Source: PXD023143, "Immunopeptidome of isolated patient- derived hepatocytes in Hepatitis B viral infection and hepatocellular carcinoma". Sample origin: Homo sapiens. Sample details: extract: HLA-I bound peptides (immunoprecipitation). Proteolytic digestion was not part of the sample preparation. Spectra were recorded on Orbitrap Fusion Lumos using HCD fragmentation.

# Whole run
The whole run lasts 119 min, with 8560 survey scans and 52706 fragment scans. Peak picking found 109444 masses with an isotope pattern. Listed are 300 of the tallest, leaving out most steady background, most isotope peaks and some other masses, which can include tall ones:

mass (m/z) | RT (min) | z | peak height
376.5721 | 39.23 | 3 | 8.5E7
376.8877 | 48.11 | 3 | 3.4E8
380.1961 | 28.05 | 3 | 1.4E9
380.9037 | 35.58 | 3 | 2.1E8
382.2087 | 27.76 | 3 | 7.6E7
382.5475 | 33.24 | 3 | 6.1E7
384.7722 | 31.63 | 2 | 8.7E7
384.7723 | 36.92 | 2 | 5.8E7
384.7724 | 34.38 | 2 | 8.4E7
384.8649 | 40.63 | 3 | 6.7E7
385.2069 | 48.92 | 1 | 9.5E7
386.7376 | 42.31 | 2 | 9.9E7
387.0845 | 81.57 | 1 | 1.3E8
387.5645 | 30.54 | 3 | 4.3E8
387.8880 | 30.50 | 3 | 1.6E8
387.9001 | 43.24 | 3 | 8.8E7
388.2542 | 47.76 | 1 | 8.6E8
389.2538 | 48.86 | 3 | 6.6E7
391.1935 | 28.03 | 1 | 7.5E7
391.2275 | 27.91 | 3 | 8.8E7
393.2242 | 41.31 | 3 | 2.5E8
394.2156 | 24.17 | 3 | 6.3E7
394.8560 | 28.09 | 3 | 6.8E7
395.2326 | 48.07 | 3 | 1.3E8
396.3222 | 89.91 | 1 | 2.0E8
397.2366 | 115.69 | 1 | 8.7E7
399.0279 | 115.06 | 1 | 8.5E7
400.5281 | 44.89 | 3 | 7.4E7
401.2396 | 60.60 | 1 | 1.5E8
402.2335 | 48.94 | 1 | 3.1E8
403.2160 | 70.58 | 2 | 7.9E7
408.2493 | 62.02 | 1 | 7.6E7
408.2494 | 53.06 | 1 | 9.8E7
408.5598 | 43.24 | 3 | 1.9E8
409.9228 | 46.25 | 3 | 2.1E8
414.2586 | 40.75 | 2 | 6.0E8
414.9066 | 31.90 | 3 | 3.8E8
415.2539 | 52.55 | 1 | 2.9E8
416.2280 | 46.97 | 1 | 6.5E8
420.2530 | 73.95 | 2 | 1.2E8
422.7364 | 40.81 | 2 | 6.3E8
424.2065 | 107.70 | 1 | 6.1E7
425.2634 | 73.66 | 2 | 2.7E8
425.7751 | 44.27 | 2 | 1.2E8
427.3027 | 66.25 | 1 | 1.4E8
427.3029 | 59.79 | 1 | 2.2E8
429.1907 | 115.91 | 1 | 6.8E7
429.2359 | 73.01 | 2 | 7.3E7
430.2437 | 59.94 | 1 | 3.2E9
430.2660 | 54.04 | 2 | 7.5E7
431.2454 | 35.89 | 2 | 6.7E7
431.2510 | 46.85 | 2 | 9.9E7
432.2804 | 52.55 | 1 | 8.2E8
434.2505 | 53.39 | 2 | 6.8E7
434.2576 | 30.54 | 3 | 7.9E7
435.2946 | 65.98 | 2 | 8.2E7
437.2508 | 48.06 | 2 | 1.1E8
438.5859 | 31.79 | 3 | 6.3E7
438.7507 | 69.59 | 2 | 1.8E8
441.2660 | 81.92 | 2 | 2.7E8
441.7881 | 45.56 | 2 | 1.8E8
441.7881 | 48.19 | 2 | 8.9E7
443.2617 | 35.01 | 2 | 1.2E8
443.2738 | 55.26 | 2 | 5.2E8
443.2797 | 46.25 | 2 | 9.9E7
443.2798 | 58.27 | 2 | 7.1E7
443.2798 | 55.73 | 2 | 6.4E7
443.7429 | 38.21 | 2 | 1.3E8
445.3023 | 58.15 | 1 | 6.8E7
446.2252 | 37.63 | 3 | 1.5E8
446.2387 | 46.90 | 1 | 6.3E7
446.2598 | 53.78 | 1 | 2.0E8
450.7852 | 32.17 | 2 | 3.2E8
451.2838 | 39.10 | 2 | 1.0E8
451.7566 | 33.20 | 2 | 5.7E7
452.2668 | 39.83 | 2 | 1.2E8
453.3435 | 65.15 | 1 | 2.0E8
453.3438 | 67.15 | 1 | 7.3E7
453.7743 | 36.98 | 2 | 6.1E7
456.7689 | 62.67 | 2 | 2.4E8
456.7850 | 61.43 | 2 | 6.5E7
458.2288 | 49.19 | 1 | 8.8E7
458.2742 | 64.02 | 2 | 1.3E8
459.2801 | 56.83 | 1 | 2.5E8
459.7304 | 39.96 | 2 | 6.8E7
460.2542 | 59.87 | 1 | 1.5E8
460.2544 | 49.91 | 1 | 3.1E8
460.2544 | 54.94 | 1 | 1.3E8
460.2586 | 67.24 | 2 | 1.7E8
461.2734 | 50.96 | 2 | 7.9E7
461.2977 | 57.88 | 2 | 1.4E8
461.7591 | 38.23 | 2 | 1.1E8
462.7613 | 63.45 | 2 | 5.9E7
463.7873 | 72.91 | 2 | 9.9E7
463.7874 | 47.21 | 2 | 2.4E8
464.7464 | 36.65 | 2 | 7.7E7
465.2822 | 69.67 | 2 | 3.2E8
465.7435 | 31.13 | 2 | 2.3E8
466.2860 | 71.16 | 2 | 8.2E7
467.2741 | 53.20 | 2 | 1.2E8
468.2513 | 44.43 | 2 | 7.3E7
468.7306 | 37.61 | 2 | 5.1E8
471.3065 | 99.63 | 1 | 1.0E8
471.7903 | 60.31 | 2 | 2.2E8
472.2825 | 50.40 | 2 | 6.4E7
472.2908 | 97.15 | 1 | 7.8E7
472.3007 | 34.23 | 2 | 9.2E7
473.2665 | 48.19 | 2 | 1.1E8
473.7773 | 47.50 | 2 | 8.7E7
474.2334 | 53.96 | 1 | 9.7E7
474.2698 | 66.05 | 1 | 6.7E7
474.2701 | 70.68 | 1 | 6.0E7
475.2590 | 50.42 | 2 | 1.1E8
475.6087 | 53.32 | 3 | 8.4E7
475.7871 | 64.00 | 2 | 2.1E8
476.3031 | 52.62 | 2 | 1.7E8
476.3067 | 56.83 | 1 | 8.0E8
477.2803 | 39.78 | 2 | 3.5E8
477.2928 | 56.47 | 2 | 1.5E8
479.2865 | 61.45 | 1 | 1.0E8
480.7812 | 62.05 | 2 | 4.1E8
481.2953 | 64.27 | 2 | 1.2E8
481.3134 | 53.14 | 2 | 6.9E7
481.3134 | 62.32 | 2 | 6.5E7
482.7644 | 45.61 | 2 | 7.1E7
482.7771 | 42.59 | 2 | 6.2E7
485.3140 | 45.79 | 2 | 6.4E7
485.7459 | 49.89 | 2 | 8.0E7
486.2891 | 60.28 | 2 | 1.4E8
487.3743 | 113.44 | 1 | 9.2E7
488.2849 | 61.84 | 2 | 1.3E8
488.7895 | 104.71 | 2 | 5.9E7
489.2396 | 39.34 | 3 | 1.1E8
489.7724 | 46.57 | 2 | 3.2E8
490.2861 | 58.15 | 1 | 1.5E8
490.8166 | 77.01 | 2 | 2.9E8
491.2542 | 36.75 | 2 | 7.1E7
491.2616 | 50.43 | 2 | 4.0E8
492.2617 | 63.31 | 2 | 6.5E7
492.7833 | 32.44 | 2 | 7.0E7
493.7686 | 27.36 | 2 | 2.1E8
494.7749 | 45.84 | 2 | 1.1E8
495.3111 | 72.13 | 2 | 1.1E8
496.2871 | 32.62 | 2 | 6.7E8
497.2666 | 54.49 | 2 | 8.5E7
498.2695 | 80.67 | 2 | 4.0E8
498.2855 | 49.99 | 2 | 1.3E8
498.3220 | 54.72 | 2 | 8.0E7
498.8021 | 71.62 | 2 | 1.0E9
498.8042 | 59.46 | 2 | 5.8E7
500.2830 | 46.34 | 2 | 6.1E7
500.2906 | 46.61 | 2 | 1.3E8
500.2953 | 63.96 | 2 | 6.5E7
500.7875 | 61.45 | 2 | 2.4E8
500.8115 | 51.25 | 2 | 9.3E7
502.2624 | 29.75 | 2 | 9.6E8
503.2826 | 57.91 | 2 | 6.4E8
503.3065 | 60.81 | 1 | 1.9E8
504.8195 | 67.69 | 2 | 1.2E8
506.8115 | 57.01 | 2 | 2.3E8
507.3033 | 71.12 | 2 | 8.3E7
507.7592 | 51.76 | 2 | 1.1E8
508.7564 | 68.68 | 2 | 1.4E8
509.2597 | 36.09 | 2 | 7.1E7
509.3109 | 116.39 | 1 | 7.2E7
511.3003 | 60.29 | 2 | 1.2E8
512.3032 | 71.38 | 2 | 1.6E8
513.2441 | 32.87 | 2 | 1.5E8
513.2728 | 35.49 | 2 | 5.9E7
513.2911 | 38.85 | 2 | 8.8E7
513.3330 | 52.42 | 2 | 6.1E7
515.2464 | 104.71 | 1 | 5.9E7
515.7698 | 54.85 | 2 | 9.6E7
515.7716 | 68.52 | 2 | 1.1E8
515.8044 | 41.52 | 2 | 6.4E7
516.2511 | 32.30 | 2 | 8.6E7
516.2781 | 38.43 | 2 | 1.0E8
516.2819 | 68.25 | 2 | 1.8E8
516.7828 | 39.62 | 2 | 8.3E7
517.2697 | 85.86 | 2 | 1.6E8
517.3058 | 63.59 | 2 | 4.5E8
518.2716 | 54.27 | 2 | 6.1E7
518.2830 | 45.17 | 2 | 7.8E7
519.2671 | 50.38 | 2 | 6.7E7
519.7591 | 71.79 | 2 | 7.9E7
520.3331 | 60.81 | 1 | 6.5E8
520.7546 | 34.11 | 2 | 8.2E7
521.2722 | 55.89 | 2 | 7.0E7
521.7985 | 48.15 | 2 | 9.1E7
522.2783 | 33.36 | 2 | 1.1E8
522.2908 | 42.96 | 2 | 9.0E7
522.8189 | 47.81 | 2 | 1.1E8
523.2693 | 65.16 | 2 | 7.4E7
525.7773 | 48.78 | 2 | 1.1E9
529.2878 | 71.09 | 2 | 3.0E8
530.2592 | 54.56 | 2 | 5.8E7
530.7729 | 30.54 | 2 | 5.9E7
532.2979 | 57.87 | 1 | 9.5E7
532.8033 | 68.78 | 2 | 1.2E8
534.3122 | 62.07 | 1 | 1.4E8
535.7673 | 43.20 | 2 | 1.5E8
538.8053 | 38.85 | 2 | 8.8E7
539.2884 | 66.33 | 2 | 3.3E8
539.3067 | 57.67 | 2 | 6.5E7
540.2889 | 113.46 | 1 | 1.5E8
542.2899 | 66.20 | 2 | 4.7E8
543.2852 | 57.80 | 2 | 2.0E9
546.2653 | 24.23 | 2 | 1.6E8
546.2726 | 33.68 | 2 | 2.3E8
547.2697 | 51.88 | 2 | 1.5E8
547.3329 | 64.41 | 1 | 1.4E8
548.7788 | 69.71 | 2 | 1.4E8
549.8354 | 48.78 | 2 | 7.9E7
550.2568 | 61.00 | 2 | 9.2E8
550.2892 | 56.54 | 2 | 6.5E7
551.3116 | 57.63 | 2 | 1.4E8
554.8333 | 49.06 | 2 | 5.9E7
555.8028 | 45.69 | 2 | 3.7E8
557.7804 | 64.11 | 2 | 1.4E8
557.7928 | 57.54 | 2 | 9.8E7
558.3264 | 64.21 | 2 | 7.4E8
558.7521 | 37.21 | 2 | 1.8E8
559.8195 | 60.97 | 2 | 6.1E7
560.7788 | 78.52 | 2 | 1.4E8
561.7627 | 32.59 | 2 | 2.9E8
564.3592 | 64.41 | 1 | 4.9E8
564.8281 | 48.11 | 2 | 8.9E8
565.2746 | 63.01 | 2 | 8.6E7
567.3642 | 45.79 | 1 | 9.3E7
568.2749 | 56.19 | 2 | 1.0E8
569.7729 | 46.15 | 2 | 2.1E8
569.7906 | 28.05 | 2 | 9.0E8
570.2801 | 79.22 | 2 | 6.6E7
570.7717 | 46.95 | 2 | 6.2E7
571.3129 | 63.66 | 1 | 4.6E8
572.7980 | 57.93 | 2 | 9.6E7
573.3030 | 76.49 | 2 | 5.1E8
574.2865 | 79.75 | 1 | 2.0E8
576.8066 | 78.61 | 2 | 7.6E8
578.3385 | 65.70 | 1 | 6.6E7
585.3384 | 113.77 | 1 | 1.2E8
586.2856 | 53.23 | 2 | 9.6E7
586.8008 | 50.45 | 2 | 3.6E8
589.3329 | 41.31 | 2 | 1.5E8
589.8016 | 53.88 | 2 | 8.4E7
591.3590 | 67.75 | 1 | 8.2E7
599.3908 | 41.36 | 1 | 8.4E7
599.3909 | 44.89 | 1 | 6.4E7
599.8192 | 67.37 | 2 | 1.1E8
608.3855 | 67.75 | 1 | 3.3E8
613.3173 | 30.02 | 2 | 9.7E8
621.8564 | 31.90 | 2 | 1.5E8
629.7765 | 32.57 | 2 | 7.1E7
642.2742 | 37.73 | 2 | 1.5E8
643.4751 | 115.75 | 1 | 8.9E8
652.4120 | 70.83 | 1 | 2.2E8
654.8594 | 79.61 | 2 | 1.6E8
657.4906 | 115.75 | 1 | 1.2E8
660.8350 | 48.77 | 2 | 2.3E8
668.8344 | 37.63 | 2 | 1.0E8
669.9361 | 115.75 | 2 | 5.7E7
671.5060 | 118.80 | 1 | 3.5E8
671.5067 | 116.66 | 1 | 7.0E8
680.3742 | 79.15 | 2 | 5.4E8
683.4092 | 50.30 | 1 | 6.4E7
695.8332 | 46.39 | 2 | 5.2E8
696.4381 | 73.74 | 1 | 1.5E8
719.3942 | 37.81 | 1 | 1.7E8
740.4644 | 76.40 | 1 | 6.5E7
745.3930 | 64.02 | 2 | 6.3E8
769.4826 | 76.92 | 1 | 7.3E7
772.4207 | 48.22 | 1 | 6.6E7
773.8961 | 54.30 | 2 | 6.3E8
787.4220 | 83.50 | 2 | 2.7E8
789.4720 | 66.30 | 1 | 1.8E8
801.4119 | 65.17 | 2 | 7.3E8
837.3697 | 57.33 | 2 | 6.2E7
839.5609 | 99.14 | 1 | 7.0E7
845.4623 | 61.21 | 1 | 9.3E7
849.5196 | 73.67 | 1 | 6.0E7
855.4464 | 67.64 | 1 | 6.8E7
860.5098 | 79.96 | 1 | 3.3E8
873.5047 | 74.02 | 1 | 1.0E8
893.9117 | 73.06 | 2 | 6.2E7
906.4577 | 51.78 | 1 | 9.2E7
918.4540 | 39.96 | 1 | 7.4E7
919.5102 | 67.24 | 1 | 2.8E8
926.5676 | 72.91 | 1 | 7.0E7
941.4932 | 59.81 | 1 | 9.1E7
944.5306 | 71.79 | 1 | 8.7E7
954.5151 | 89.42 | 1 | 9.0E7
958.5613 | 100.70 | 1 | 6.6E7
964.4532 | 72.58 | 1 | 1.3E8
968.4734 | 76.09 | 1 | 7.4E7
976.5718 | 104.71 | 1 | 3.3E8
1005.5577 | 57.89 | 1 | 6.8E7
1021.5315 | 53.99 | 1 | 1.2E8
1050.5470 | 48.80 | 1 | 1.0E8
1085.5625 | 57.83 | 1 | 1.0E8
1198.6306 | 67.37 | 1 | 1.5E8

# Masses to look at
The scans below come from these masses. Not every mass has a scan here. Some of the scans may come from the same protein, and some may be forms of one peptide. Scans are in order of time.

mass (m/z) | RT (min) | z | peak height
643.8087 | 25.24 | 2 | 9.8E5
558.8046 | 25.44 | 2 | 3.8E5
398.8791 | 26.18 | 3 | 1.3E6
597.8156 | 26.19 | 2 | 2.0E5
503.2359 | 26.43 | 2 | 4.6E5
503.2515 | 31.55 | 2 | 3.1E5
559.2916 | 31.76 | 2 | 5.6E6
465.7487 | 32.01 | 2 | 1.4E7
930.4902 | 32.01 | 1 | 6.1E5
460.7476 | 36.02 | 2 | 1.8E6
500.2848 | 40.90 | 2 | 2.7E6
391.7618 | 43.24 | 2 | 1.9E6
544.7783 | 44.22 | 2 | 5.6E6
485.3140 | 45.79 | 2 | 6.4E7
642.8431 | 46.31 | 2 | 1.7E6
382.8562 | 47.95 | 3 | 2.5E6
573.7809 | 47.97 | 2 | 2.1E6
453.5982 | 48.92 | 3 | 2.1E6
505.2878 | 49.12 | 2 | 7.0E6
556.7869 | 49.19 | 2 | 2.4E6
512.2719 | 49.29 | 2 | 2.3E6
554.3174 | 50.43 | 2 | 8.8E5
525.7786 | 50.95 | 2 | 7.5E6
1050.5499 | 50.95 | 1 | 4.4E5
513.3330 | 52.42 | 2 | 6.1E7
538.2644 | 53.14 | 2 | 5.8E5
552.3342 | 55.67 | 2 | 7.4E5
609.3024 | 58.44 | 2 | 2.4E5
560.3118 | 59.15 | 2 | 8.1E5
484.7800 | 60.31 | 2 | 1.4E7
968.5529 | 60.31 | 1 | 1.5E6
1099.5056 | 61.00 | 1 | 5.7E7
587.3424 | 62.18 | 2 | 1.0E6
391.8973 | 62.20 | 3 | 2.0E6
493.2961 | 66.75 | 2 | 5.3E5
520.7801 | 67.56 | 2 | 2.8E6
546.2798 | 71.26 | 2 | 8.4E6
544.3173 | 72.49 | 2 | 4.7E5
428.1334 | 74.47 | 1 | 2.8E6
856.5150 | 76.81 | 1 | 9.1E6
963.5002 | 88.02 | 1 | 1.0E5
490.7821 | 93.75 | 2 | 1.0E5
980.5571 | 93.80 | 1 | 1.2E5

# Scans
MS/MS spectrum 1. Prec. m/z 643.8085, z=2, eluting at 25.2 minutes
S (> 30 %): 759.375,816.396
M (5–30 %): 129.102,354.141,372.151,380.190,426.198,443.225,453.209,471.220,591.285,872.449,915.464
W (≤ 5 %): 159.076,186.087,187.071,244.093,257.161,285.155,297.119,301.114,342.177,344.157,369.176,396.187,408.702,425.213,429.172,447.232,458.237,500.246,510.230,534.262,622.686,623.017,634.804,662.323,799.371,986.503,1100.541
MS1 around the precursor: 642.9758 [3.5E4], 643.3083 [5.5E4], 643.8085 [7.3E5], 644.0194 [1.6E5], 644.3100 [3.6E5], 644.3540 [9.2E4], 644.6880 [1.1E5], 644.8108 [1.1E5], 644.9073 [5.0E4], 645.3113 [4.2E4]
Assignment: unidentified

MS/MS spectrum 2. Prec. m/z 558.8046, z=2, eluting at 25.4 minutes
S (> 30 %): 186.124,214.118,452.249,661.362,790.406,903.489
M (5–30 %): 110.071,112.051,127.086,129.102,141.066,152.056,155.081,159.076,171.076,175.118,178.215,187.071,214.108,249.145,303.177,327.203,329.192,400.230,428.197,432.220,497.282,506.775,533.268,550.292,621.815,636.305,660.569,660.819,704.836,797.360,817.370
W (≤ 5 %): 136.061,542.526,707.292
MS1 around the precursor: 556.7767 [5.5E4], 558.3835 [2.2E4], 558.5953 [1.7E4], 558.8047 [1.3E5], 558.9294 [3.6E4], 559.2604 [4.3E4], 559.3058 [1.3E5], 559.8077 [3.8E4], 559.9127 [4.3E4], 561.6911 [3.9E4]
Assignment: NVLEKTEQR (prob. 0.99)
Protein: Dystonin (DST, Q03001)
Ions assigned:
y1 175.118
a2 186.124
b2 214.118
y2 303.177
b3 327.203
y3 432.220
y7²⁺ 452.249
y4 533.268
prec-NH3²⁺ 550.292
y5 661.362
y6 790.406
y7 903.489

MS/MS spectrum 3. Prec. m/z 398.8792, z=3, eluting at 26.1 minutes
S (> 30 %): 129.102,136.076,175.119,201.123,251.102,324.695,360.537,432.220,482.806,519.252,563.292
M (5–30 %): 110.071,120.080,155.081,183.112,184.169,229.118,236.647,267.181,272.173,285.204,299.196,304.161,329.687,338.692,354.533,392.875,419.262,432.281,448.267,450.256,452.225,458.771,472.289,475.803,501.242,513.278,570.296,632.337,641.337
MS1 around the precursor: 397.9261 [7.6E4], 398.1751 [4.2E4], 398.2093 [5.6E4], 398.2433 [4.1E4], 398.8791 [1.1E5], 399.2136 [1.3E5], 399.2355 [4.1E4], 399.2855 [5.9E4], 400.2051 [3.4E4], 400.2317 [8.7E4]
Assignment: DYRKLSQER (prob. 0.99)
Protein: Tubulin--tyrosine ligase-like protein 12 (TTLL12, Q14166)
Ions assigned:
immonium Y 136.076
y1 175.119
internal LS-H2O 183.112
internal LS 201.123
a2 251.102
internal RK 285.204
y2 304.161
b5-H2O²⁺ 329.687
b5²⁺ 338.692
y8³⁺ 360.537
prec-H2O³⁺ 392.875
y3 432.220
internal YRK 448.267
y7-NH3²⁺ 450.256
y7²⁺ 458.771
y4-H2O 501.242
y4 519.252
b4 563.292
y5 632.337

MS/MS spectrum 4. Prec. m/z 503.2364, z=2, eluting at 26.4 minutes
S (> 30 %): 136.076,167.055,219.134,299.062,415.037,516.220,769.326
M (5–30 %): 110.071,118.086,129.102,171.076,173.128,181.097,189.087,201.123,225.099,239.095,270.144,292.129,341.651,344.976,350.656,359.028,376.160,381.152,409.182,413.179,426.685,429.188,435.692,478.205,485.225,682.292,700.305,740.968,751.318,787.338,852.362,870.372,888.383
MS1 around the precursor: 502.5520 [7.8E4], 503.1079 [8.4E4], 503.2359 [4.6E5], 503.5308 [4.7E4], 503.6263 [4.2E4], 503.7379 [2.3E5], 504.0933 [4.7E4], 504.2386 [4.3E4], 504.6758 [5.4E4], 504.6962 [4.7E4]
Assignment: YQHSPSSTV (prob. 0.99)
Protein: Forkhead box protein J3 (FOXJ3, Q9UPW0)
Ions assigned:
immonium H 110.071
y1 118.086
immonium Y 136.076
internal ST-H2O 171.076
internal ST 189.087
y2-H2O 201.123
y2 219.134
internal HS 225.099
b2 292.129
b6-H2O²⁺ 341.651
b6²⁺ 350.656
internal HSPS 409.182
b3 429.188
b8-H2O²⁺ 435.692
b4 516.220
b6-H2O 682.292
b6 700.305
b7-H2O 769.326
b7 787.338
b8-H2O 870.372
b8 888.383

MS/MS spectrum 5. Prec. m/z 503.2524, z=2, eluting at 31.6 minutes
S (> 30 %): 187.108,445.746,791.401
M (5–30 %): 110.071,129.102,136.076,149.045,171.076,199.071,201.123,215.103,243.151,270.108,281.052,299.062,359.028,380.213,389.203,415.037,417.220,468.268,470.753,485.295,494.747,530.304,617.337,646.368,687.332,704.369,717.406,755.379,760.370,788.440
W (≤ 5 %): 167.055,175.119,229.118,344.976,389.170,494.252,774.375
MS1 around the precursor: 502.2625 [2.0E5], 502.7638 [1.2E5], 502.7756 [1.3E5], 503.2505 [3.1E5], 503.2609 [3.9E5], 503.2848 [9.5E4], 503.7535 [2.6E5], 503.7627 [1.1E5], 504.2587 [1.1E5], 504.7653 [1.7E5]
Assignment: DVSSSLQNR (prob. 0.99)
Protein: Zinc finger protein 200 (ZNF200, P98182)
Ions assigned:
y1 175.119
a2 187.108
internal SL 201.123
b2 215.103
b4 389.170
y3 417.220
prec-H2O²⁺ 494.252
y4 530.304
y5 617.337
y6 704.369
y7-NH3 774.375
y7 791.401

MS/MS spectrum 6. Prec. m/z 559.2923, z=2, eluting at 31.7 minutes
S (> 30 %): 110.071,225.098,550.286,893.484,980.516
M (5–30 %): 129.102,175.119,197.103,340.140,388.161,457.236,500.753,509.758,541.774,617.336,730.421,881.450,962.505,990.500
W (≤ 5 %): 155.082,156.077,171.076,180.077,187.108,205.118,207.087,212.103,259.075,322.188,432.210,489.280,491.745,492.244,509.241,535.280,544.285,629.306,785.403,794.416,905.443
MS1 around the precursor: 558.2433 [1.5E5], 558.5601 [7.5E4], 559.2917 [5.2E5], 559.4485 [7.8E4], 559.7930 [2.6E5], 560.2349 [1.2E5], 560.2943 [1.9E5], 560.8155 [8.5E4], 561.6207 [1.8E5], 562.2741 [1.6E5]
Assignment: HSYLQRQSV (prob. 0.99)
Protein: RIPOR family member 3 (RIPOR3, Q96MK2)
Ions assigned:
immonium H 110.071
y2-H2O 187.108
a2 197.103
y2 205.118
b2-H2O 207.087
b2 225.098
b3 388.161
b7²⁺ 457.236
y4 489.280
b8-H2O²⁺ 491.745
b8-NH3²⁺ 492.244
b8²⁺ 500.753
prec-H2O²⁺ 550.286
y5 617.336
b5 629.306
y6 730.421
b6 785.403
y7 893.484
y8-H2O 962.505
y8 980.516

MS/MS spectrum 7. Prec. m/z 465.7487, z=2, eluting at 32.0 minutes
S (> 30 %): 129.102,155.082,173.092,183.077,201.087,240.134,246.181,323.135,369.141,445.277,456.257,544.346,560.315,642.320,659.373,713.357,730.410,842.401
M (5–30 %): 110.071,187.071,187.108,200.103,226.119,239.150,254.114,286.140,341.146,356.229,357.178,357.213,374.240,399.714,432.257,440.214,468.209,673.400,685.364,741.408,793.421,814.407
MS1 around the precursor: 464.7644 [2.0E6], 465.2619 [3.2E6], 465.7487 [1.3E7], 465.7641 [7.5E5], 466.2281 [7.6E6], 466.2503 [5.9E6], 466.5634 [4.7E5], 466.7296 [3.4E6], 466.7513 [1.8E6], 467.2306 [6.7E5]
Assignment: EAADVAQKV (prob. 0.99)
Protein: STE20-like serine/threonine-protein kinase (SLK, Q9H2G2)
Ions assigned:
a2 173.092
b2-H2O 183.077
internal AD 187.071
internal AQ 200.103
b2 201.087
y2 246.181
b3-H2O 254.114
internal ADV 286.140
y3-H2O 356.229
internal AADV 357.178
y3-NH3 357.213
b4-H2O 369.141
y3 374.240
y4 445.277
b5-H2O 468.209
y5 544.346
y6 659.373
y7 730.410

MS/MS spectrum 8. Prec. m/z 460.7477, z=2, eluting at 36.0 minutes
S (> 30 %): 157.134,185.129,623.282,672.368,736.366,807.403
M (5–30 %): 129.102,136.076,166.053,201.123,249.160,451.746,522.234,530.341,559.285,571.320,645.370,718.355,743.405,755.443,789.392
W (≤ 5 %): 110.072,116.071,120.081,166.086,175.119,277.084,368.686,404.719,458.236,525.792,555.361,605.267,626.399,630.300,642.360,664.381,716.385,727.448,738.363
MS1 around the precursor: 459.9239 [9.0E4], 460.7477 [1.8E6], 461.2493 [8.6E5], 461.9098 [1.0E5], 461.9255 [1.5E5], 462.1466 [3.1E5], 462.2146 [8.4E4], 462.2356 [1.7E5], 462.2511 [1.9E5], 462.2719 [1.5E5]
Assignment: IALTRAEM[Oxidation] (prob. 0.99)
Protein: Zinc finger protein Aiolos (IKZF3, Q9UKT9)
Ions assigned:
a2 157.134
y1 166.053
b2 185.129
y2-H2O 277.084
y6²⁺ 368.686
prec-H2O²⁺ 451.746
y4-CH4SO 458.236
y4 522.234
b5 555.361
y5-CH4SO 559.285
y5-H2O 605.267
y5 623.282
b6 626.399
y6-CH4SO 672.368
y6-H2O 718.355
a7 727.448
y6 736.366
y7-CH4SO 743.405
b7 755.443
y7-H2O 789.392
y7 807.403

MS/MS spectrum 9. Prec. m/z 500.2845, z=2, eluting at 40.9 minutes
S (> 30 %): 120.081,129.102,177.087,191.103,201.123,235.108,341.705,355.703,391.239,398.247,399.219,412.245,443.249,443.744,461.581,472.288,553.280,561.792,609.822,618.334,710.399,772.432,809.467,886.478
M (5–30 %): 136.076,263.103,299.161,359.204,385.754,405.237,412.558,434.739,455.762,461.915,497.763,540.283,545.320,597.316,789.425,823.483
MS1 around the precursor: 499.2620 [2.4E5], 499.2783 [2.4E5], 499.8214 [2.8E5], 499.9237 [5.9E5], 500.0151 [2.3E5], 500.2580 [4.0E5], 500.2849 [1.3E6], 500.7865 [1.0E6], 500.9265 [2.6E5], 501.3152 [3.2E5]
Assignment: LPKSHFISA (prob. 0.99)
Protein: F-box/LRR-repeat protein 3 (FBXL3, Q9UKT7)
Ions assigned:
immonium F 120.081
y2 177.087
b6²⁺ 355.703
b7²⁺ 412.245
y8-H2O²⁺ 434.739
y8²⁺ 443.744
b8²⁺ 455.762
b5-H2O 545.320
internal PKSHF 597.316
b6 710.399
y7 789.425
b7 823.483
y8 886.478

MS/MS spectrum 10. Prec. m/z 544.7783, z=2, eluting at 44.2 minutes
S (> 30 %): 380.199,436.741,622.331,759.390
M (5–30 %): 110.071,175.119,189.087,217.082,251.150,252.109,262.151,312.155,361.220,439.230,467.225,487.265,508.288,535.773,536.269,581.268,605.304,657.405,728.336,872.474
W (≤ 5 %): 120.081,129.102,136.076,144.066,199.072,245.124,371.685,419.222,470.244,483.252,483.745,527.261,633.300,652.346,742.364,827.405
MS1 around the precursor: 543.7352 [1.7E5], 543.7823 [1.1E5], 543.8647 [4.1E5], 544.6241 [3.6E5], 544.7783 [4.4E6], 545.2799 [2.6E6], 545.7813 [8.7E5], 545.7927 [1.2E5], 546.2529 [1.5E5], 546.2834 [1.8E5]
Assignment: DTLHNFVSR (prob. 0.99)
Protein: Dystonin (DST, Q03001)
Ions assigned:
immonium H 110.071
immonium F 120.081
y1 175.119
a2 189.087
b2-H2O 199.072
b2 217.082
y2-NH3 245.124
internal LH 251.150
internal HN 252.109
y2 262.151
b3-H2O 312.155
y3 361.220
y6-NH3²⁺ 371.685
y6²⁺ 380.199
y7²⁺ 436.741
a4 439.230
b4 467.225
y8²⁺ 487.265
y4 508.288
prec-H2O²⁺ 535.773
prec-NH3²⁺ 536.269
b5 581.268
y5-NH3 605.304
y5 622.331
b6 728.336
y6-NH3 742.364
y6 759.390
b7 827.405
y7 872.474

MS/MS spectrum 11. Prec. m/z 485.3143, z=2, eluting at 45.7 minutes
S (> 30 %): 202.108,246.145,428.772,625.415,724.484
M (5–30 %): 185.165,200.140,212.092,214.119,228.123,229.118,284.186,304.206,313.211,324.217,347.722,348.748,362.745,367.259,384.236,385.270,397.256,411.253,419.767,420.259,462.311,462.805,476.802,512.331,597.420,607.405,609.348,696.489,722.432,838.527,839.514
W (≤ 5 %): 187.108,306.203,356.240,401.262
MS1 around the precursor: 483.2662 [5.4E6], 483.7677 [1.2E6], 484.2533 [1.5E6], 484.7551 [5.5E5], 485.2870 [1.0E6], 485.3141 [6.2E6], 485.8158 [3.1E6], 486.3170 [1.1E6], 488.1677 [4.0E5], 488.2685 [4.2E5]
Assignment: RQVKLVNI (prob. 0.98)
Protein: Dystonin (DST, Q03001) (or a close relative)
Ions assigned:
internal VN 214.119
y2-NH3 229.118
y2 246.145
b5-H2O²⁺ 304.206
b5²⁺ 313.211
a3 356.240
b6²⁺ 362.745
b3 384.236
b7-NH3²⁺ 411.253
b7²⁺ 419.767
prec-NH3²⁺ 476.802
b4 512.331
a5 597.420
b5-H2O 607.405
b5 625.415
a6 696.489
b6 724.484
b7 838.527

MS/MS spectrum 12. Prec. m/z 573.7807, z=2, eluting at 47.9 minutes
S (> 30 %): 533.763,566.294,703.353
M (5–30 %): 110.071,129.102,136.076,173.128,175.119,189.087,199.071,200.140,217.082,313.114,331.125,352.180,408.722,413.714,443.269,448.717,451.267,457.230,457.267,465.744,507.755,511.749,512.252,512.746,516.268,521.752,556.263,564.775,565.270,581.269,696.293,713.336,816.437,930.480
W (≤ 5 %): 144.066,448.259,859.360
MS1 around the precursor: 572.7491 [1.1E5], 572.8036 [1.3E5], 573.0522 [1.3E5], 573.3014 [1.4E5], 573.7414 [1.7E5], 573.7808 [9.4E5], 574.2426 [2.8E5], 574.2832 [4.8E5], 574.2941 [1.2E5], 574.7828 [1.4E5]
Assignment: DTNLHDYLR (prob. 0.99)
Protein: GTPase IMAP family member 4 (GIMAP4, Q9NUV9)
Ions assigned:
immonium H 110.071
immonium Y 136.076
y1 175.119
a2 189.087
b2-H2O 199.071
b2 217.082
b3-H2O 313.114
b3 331.125
y5²⁺ 352.180
y6²⁺ 408.722
y3 451.267
y7-NH3²⁺ 457.230
y7²⁺ 465.744
y8-NH3²⁺ 507.755
y8²⁺ 516.268
prec-H2O²⁺ 564.775
prec-NH3²⁺ 565.270
y4 566.294
b5 581.269
b6 696.293
y5 703.353
y6 816.437
b7 859.360
y7 930.480

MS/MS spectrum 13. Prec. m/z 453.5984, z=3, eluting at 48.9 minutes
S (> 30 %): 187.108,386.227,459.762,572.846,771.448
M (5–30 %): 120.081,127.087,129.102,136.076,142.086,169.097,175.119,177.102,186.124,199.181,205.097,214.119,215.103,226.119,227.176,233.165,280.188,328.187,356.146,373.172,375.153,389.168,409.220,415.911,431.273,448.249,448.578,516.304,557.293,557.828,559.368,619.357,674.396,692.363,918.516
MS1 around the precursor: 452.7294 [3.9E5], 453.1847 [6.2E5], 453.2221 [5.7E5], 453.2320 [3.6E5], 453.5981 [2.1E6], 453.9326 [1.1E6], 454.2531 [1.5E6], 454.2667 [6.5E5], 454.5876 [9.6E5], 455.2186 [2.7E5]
Assignment: DVLLFPDKKQR (prob. 0.99)
Protein: Gasdermin-D (GSDMD, P57764)
Ions assigned:
immonium F 120.081
y1 175.119
a2 187.108
internal LL-CO 199.181
b2 215.103
internal LL 227.176
y4²⁺ 280.188
b3 328.187
y6²⁺ 386.227
y3 431.273
y7²⁺ 459.762
y8²⁺ 516.304
y4 559.368
y9²⁺ 572.846
y5 674.396
y6 771.448
y7 918.516

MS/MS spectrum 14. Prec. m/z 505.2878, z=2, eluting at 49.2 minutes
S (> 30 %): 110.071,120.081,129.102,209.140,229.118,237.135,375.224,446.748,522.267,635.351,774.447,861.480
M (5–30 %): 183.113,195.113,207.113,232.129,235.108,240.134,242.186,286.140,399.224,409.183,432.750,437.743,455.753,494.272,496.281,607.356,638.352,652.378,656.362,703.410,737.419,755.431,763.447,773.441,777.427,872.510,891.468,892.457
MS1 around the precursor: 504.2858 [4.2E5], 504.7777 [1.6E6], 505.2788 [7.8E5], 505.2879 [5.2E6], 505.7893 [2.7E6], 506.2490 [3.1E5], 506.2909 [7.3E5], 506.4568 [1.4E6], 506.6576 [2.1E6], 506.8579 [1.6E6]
Assignment: HVGDIIKEV (prob. 0.99)
Protein: Protein PALS2 (PALS2, Q9NZW5) (or a close relative)
Ions assigned:
immonium H 110.071
a2 209.140
y2-H2O 229.118
b2 237.135
internal IK 242.186
internal GDI 286.140
y3 375.224
internal GDII 399.224
b4 409.183
b8-H2O²⁺ 437.743
b8²⁺ 446.748
a5 494.272
prec-H2O²⁺ 496.281
b5 522.267
a6 607.356
b6 635.351
y7-H2O 755.431
b7 763.447
y7 773.441
y8 872.510

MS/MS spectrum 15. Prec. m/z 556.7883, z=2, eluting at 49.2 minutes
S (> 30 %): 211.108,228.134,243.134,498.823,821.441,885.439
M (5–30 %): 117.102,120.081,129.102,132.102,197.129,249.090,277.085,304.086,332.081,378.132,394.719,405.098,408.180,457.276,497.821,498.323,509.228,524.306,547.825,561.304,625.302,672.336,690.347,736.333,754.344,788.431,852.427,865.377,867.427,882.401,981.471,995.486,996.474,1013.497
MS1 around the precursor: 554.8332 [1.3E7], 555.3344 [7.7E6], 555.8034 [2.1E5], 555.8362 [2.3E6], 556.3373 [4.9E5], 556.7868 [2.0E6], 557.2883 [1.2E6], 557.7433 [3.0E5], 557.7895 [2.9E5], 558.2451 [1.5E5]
Assignment: VQKTFTM[Oxidation]EI (prob. 0.99)
Protein: Dystonin (DST, Q03001)
Ions assigned:
immonium F 120.081
y1 132.102
b2-NH3 211.108
b2 228.134
y2-H2O 243.134
internal TM[Oxidation] 249.090
internal M[Oxidation]E 277.085
internal TM[Oxidation]E 378.132
y3 408.180
b4 457.276
y4 509.228
b7-CH4SO 788.431
y7-CH4SO 821.441
b7 852.427
y7-H2O 867.427
y7 885.439
b8 981.471
y8-H2O 995.486
y8-NH3 996.474
y8 1013.497

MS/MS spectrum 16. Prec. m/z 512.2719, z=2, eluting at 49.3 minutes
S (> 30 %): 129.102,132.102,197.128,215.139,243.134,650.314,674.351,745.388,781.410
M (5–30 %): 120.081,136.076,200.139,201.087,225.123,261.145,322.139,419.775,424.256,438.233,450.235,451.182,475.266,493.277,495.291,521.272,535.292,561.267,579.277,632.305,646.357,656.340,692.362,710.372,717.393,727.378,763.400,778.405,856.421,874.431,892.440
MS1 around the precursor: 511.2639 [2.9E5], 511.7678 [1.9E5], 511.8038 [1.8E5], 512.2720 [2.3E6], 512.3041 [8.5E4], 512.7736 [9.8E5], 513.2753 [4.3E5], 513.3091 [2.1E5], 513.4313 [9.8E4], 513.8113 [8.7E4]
Assignment: EIAKSYAEL (prob. 0.99)
Protein: Ubiquitin carboxyl-terminal hydrolase 15 (USP15, Q9Y4E8)
Ions assigned:
y1 132.102
immonium Y 136.076
internal AK 200.139
internal AE 201.087
a2 215.139
b2-H2O 225.123
b2 243.134
y2 261.145
internal SYA 322.139
b4-H2O 424.256
internal AKSY 450.235
internal SYAE 451.182
b6-H2O 674.351
b6 692.362
y6 710.372
b7-H2O 745.388
b7 763.400
y7 781.410
b8-H2O 874.431
b8 892.440

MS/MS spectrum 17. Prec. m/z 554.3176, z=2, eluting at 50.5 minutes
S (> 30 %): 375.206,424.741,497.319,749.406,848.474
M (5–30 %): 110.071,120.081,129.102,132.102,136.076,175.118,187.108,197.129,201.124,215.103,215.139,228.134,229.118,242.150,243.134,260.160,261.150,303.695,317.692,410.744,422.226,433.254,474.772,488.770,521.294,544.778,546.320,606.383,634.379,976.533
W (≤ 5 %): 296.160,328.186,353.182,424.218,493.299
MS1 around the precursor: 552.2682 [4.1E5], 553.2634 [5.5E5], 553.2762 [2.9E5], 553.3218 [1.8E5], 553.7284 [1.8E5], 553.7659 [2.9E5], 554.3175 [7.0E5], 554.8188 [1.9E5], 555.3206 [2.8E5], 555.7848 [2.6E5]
Assignment: RQHVIDVQI (prob. 0.99)
Protein: Dystonin (DST, Q03001)
Ions assigned:
immonium H 110.071
y1 132.102
internal DV-CO 187.108
internal ID-CO 201.124
internal DV 215.103
internal VQ 228.134
internal ID 229.118
y2-H2O 242.150
y2-NH3 243.134
y2 260.160
b4²⁺ 261.150
b5²⁺ 317.692
internal VID 328.186
b6²⁺ 375.206
b3 422.226
b7²⁺ 424.741
b8²⁺ 488.770
a4 493.299
b4 521.294
a5 606.383
b5 634.379
b6 749.406
b7 848.474
b8 976.533

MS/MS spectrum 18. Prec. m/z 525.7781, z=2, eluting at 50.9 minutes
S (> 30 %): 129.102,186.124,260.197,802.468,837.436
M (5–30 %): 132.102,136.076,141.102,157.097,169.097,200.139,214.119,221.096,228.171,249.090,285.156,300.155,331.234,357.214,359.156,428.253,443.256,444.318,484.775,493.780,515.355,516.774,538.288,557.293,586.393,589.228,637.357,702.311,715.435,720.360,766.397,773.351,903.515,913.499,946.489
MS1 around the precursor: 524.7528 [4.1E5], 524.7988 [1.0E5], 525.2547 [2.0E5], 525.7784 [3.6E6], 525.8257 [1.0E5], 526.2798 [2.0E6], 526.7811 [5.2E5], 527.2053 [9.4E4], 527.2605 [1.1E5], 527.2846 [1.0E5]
Assignment: M[Oxidation]TSEAALAKL (prob. 0.99)
Protein: 60 kDa lysophospholipase (ASPG, Q86U10)
Ions assigned:
y1 132.102
a2 221.096
b2 249.090
y2 260.197
y3 331.234
internal SEAA 359.156
y9-H2O²⁺ 443.256
y4 444.318
prec-CH4SO²⁺ 493.780
y5 515.355
prec-H2O²⁺ 516.774
y6 586.393
b6-H2O 589.228
b7-H2O 702.311
y7 715.435
b8-H2O 773.351
y8 802.468
y9 903.515

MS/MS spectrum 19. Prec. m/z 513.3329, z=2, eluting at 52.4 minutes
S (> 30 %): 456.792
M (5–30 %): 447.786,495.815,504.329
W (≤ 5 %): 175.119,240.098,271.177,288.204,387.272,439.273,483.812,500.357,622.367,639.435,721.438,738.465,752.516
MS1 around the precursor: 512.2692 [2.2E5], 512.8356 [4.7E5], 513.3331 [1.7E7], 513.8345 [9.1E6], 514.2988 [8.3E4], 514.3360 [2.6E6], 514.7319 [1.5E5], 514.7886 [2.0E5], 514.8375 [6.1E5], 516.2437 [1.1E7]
Assignment: QQLRLVRI (prob. 0.99)
Protein: Dystonin (DST, Q03001) (or a close relative)
Ions assigned:
b2-NH3 240.098
y2-NH3 271.177
y2 288.204
y3 387.272
b7-NH3²⁺ 439.273
b7²⁺ 447.786
y4 500.357
prec-H2O²⁺ 504.329
b5-NH3 622.367
y5-NH3 639.435
b6-NH3 721.438
b6 738.465
y6-NH3 752.516

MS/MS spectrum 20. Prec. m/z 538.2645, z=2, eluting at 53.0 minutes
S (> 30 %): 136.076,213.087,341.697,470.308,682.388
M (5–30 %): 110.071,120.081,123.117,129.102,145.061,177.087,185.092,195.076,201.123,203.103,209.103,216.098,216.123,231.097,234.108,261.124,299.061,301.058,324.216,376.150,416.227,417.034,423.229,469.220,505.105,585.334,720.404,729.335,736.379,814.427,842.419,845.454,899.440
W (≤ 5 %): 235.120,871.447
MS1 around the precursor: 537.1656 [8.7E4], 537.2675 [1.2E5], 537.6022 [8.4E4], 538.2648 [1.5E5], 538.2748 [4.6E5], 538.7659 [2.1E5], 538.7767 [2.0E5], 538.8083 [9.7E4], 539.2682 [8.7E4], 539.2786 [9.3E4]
Assignment: YPHAPYLGSA (prob. 0.99)
Protein: Vinexin (SORBS3, O60504)
Ions assigned:
immonium H 110.071
immonium Y 136.076
y2 177.087
y3-H2O 216.098
y3 234.108
b2 261.124
b4 469.220
b6 729.335
a7 814.427
b7 842.419
a8 871.447
b8 899.440

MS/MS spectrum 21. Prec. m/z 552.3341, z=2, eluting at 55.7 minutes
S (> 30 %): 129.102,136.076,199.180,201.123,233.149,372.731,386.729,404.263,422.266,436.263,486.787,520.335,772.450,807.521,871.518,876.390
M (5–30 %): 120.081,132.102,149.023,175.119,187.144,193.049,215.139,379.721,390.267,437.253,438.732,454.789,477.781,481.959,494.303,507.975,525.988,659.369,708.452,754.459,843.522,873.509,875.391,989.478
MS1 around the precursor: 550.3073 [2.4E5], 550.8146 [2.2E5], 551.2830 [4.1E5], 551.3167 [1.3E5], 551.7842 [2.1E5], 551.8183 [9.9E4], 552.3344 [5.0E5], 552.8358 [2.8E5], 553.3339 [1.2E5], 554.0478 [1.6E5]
Assignment: KM[Oxidation]RNLLVTI (prob. 0.99)
Protein: Zinc finger protein 200 (ZNF200, P98182)
Ions assigned:
y1 132.102
y2-H2O 215.139
y2 233.149
b6²⁺ 386.729
b7²⁺ 436.263
b8-H2O²⁺ 477.781
b8²⁺ 486.787
prec-CH4SO²⁺ 520.335
b5 659.369
b6-CH4SO 708.452
b6 772.450
b7-CH4SO 807.521
a7 843.522
b7 871.518

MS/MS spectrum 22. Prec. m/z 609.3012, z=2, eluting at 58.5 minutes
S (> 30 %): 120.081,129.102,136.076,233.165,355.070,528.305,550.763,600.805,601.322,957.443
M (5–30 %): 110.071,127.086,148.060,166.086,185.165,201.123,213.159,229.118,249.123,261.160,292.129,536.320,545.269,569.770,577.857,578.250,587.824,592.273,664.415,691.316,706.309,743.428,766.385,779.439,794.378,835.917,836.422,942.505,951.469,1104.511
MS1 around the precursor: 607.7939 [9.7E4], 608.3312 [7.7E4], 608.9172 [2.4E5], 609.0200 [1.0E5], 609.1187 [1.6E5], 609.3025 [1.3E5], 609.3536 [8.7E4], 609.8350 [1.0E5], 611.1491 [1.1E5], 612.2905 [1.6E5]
Assignment: LFYQRQDTF (prob. 0.99)
Protein: Ubiquitin carboxyl-terminal hydrolase 15 (USP15, Q9Y4E8)
Ions assigned:
immonium F 120.081
immonium Y 136.076
y1 166.086
a2 233.165
y2-H2O 249.123
b2 261.160
y6 794.378
b7 951.469
y7 957.443
y8 1104.511

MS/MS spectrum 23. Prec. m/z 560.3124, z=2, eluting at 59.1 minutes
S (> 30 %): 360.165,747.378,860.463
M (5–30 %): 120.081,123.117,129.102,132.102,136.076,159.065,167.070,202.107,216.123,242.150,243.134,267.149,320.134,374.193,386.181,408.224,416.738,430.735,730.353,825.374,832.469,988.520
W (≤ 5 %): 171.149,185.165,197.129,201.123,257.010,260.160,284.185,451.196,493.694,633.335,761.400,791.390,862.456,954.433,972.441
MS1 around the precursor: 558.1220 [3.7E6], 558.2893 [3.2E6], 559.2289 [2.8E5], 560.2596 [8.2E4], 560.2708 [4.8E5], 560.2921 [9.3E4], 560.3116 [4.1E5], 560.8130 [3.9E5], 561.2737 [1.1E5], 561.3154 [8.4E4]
Assignment: VVRDYNLQL (prob. 0.90)
Protein: F-BAR and double SH3 domains protein 2 (FCHSD2, O94868)
Ions assigned:
y1 132.102
immonium Y 136.076
a2 171.149
y2-H2O 242.150
y2-NH3 243.134
y2 260.160
b6²⁺ 374.193
b7²⁺ 430.735
b5 633.335
b6-NH3 730.353
b6 747.378
a7 832.469
b7 860.463
b8 988.520

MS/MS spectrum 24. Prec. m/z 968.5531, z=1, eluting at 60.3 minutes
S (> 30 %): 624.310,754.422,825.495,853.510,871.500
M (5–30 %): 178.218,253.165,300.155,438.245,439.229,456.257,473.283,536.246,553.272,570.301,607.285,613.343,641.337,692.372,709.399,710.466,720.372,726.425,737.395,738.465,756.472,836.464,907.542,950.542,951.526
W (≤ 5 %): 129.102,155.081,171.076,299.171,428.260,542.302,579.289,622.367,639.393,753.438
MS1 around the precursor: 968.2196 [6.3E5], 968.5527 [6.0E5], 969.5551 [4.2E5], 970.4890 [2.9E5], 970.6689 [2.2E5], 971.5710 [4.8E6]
Assignment: DALRNALVP (prob. 0.99)
Protein: 60 kDa lysophospholipase (ASPG, Q86U10)
Ions assigned:
internal NAL 299.171
b3 300.155
a4 428.260
b4-H2O 438.245
b4-NH3 439.229
b4 456.257
a5 542.302
b5-NH3 553.272
b5 570.301
a6 613.343
b6-NH3 624.310
b6 641.337
a7 726.425
b7-NH3 737.395
b7 754.422
b8-NH3 836.464
prec-H2O 950.542
prec-NH3 951.526

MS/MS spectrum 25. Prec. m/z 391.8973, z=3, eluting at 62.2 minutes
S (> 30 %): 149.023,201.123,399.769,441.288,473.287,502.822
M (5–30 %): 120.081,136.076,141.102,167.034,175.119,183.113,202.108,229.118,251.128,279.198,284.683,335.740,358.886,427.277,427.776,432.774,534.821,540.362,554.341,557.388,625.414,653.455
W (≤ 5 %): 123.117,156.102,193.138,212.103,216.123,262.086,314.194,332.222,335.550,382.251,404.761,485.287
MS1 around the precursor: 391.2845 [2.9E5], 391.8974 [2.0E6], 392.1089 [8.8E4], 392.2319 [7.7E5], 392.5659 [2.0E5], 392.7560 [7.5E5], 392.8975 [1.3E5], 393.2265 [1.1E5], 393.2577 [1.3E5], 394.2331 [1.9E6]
Assignment: DLM[Oxidation]QLLIRR (prob. 0.99)
Protein: Mitoguardin 1 (MIGA1, Q8NAN2)
Ions assigned:
y1 175.119
a2 201.123
b2 229.118
y4²⁺ 279.198
y2-NH3 314.194
y5²⁺ 335.740
y6²⁺ 399.769
y3-NH3 427.277
y7-CH4SO²⁺ 441.288
y7²⁺ 473.287
y4-NH3 540.362
y4 557.388

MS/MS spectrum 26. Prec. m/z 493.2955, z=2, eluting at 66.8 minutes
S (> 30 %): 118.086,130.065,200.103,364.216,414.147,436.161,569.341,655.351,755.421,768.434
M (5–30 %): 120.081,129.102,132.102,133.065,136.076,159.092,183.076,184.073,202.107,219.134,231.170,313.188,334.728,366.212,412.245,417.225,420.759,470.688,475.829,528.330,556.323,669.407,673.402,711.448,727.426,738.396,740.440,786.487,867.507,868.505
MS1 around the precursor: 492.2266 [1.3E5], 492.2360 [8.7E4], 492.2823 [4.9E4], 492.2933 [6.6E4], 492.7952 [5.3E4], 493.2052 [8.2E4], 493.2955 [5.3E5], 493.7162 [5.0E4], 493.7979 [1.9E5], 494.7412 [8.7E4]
Assignment: AQLKQWLV (prob. 0.99)
Protein: Dystonin (DST, Q03001)
Ions assigned:
y1 118.086
immonium W 159.092
b2-NH3 183.076
b2 200.103
y2 231.170
b3 313.188
internal LKQW 556.323
b5 569.341
y5 673.402
a6 727.426
b6-NH3 738.396
b6 755.421
y6 786.487
b7 868.505

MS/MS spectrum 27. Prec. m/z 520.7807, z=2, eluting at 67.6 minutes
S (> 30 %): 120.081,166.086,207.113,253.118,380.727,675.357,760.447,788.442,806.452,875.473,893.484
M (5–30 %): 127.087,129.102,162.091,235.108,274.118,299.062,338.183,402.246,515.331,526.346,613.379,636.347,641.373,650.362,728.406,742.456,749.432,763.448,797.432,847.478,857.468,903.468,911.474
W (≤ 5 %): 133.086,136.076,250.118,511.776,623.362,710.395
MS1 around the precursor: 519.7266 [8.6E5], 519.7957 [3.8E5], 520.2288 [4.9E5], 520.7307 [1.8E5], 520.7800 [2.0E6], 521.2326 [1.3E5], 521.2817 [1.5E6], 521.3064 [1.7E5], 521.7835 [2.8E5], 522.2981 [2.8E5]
Assignment: FSGIRNISF (prob. 0.99)
Protein: Disintegrin and metalloproteinase domain-containing protein 10 (ADAM10, O14672)
Ions assigned:
immonium F 120.081
y1 166.086
a2 207.113
b2 235.108
y2 253.118
b3-H2O 274.118
b6²⁺ 338.183
prec-H2O²⁺ 511.776
y5 636.347
b6 675.357
y6 749.432
a7 760.447
b7 788.442
y7 806.452
a8 847.478
b8-H2O 857.468
b8 875.473
y8 893.484

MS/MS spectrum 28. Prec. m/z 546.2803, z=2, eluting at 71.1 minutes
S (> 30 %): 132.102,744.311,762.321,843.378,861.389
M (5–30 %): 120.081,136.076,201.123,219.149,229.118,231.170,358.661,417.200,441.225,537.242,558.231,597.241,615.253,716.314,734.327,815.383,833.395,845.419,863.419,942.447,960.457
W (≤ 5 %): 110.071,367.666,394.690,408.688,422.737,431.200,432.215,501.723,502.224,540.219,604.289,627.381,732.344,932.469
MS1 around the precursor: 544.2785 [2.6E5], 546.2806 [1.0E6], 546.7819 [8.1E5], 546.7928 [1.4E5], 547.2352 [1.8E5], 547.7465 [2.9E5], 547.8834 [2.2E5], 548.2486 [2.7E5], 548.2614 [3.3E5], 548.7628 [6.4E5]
Assignment: EQYHGFVVI (prob. 0.99)
Protein: 60 kDa lysophospholipase (ASPG, Q86U10)
Ions assigned:
immonium H 110.071
immonium F 120.081
y1 132.102
immonium Y 136.076
y2 231.170
b7²⁺ 431.200
internal HGFV 441.225
b4-H2O 540.219
b4 558.231
b5-H2O 597.241
b5 615.253
a6 734.327
b6-H2O 744.311
b6 762.321
a7 833.395
b7-H2O 843.378
b7 861.389
a8 932.469
b8-H2O 942.447
b8 960.457

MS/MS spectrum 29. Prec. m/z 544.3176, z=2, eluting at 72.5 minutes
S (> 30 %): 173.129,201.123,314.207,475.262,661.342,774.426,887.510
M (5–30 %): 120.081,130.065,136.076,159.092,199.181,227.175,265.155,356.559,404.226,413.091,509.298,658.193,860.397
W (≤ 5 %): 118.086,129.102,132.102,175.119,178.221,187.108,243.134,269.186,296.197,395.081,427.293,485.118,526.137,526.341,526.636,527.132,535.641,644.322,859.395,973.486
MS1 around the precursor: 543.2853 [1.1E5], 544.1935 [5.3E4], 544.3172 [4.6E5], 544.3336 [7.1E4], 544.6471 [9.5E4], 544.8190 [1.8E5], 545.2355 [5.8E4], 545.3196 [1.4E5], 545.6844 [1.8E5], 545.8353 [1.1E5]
Assignment: SILLWATQR (prob. 0.99)
Protein: All-trans retinoic acid-induced differentiation factor (ATRAID, Q6UW56)
Ions assigned:
immonium W 159.092
a2 173.129
y1 175.119
internal IL-CO 199.181
b2 201.123
internal IL 227.175
b3-H2O 296.197
b3 314.207
y3 404.226
b4 427.293
y4 475.262
internal ILLW 526.341
y5-NH3 644.322
y5 661.342
y6 774.426
y7 887.510

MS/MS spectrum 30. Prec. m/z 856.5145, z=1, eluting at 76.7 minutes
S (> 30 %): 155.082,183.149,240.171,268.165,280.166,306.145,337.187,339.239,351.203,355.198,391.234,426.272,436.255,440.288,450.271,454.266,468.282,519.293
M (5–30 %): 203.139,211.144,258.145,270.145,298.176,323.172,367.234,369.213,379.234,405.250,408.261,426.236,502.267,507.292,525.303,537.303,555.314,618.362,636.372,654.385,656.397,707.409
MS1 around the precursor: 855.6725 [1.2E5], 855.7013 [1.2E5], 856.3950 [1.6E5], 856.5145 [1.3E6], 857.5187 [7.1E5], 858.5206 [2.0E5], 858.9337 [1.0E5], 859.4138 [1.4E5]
Assignment: PGLSLSVAL (prob. 0.75); or TVGPISVAI (prob. 0.15)
Different peptides fit this precursor.
Ions assigned, taking the likeliest candidate:
b2 155.082
y2 203.139
a3 240.171
internal GLS 258.145
b3 268.165
b4-H2O 337.187
b4 355.198
a5 440.288
b5-H2O 450.271
b5 468.282
b6-H2O 537.303
b6 555.314
b7-H2O 636.372
b7 654.385
b8-H2O 707.409

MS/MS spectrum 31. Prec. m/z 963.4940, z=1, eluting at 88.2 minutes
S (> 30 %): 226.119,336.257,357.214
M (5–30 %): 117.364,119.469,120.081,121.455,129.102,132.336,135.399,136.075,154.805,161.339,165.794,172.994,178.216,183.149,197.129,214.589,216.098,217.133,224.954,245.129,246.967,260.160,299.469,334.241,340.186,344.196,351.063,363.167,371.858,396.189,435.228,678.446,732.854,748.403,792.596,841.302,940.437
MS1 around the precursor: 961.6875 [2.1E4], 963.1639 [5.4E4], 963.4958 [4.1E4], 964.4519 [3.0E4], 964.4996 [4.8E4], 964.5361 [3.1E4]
Assignment: SQFPFPQI (prob. 0.95)
Protein: Dystonin (DST, Q03001)
Ions assigned:
immonium F 120.081
b2 216.098
y2 260.160
y3 357.214
b3 363.167
y6 748.403

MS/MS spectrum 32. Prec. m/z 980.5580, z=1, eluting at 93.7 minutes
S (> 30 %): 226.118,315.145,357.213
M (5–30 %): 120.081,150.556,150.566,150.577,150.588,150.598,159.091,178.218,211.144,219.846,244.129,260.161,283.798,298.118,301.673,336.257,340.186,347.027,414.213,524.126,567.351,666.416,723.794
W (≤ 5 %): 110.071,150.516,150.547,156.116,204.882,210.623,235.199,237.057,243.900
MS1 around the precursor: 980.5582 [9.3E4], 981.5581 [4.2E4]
Assignment: WQVPLPQL (prob. 0.90)
Protein: Zinc finger protein 654 (ZNF654, Q8IZM8)
Ions assigned:
immonium W 159.091
internal PL 211.144
internal PQ 226.118
y2 260.161
b2 315.145
y3 357.213
b3 414.213
y5 567.351
y6 666.416

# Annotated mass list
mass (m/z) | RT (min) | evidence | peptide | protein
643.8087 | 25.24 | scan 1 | unassigned | -
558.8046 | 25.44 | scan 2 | NVLEKTEQR | DST
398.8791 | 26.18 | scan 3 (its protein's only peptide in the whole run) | DYRKLSQER | TTLL12 (rests on one peptide)
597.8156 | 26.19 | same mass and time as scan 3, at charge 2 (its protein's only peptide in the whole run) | DYRKLSQER | TTLL12 (rests on one peptide)
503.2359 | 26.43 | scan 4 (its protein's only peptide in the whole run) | YQHSPSSTV | FOXJ3 (rests on one peptide)
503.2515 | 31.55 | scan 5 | DVSSSLQNR | ZNF200
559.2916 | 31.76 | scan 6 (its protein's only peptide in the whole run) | HSYLQRQSV | RIPOR3 (rests on one peptide)
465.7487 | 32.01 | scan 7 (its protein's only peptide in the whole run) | EAADVAQKV | SLK (rests on one peptide)
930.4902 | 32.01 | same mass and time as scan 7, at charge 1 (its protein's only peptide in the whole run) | EAADVAQKV | SLK (rests on one peptide)
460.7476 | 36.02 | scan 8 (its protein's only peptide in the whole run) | IALTRAEM[Oxidation] | IKZF3 (rests on one peptide)
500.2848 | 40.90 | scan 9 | LPKSHFISA | FBXL3
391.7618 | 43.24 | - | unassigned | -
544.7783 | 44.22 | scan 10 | DTLHNFVSR | DST
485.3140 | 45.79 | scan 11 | RQVKLVNI | DST (or a close relative)
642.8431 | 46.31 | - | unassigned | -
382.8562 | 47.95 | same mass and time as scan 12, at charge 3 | DTNLHDYLR | GIMAP4
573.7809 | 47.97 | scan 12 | DTNLHDYLR | GIMAP4
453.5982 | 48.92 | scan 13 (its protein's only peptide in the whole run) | DVLLFPDKKQR | GSDMD (rests on one peptide)
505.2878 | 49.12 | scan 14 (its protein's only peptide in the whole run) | HVGDIIKEV | PALS2 (or a close relative) (rests on one peptide)
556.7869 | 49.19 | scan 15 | VQKTFTM[Oxidation]EI | DST
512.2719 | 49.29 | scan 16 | EIAKSYAEL | USP15
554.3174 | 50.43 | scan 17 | RQHVIDVQI | DST
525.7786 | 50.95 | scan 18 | M[Oxidation]TSEAALAKL | ASPG
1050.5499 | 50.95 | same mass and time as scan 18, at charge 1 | M[Oxidation]TSEAALAKL | ASPG
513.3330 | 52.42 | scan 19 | QQLRLVRI | DST (or a close relative)
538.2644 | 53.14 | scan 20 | YPHAPYLGSA | SORBS3
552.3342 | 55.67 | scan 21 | KM[Oxidation]RNLLVTI | ZNF200
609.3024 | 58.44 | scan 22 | LFYQRQDTF | USP15
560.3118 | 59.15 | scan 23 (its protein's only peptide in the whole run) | VVRDYNLQL | FCHSD2 (rests on one peptide)
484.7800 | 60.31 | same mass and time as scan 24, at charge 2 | DALRNALVP | ASPG
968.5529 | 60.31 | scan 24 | DALRNALVP | ASPG
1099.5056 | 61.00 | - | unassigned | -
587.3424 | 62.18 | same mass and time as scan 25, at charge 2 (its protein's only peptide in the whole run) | DLM[Oxidation]QLLIRR | MIGA1 (rests on one peptide)
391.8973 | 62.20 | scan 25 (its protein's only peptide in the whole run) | DLM[Oxidation]QLLIRR | MIGA1 (rests on one peptide)
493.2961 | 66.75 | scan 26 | AQLKQWLV | DST
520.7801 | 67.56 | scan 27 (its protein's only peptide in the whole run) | FSGIRNISF | ADAM10 (rests on one peptide)
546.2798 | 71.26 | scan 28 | EQYHGFVVI | ASPG
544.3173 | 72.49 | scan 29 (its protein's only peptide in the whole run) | SILLWATQR | ATRAID (rests on one peptide)
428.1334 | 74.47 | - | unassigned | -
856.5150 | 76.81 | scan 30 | PGLSLSVAL (uncertain) | -
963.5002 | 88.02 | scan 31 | SQFPFPQI | DST
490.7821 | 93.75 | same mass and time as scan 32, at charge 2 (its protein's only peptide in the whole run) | WQVPLPQL | ZNF654 (rests on one peptide)
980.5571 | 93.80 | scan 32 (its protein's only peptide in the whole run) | WQVPLPQL | ZNF654 (rests on one peptide)

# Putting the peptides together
- Scans 2, 10, 11, 15, 17, 19, 26 and 31: 8 peptides of Dystonin (DST, Q03001). These scans cover residues 106-113, 442-450, 699-707, 2879-2886, 4635-4642, 5870-5878, 6469-6477 and 7317-7324 of its 7570 residues. 2 of the peptides could also come from a close relative.
- Scans 5 and 21: 2 peptides of Zinc finger protein 200 (ZNF200, P98182). These scans cover residues 75-83 and 214-222 of its 395 residues.
- Scans 16 and 22: 2 peptides of Ubiquitin carboxyl-terminal hydrolase 15 (USP15, Q9Y4E8). These scans cover residues 337-345 and 928-936 of its 981 residues.
- Scans 18, 24 and 28: 3 peptides of 60 kDa lysophospholipase (ASPG, Q86U10). These scans cover residues 105-113, 325-334 and 394-402 of its 573 residues.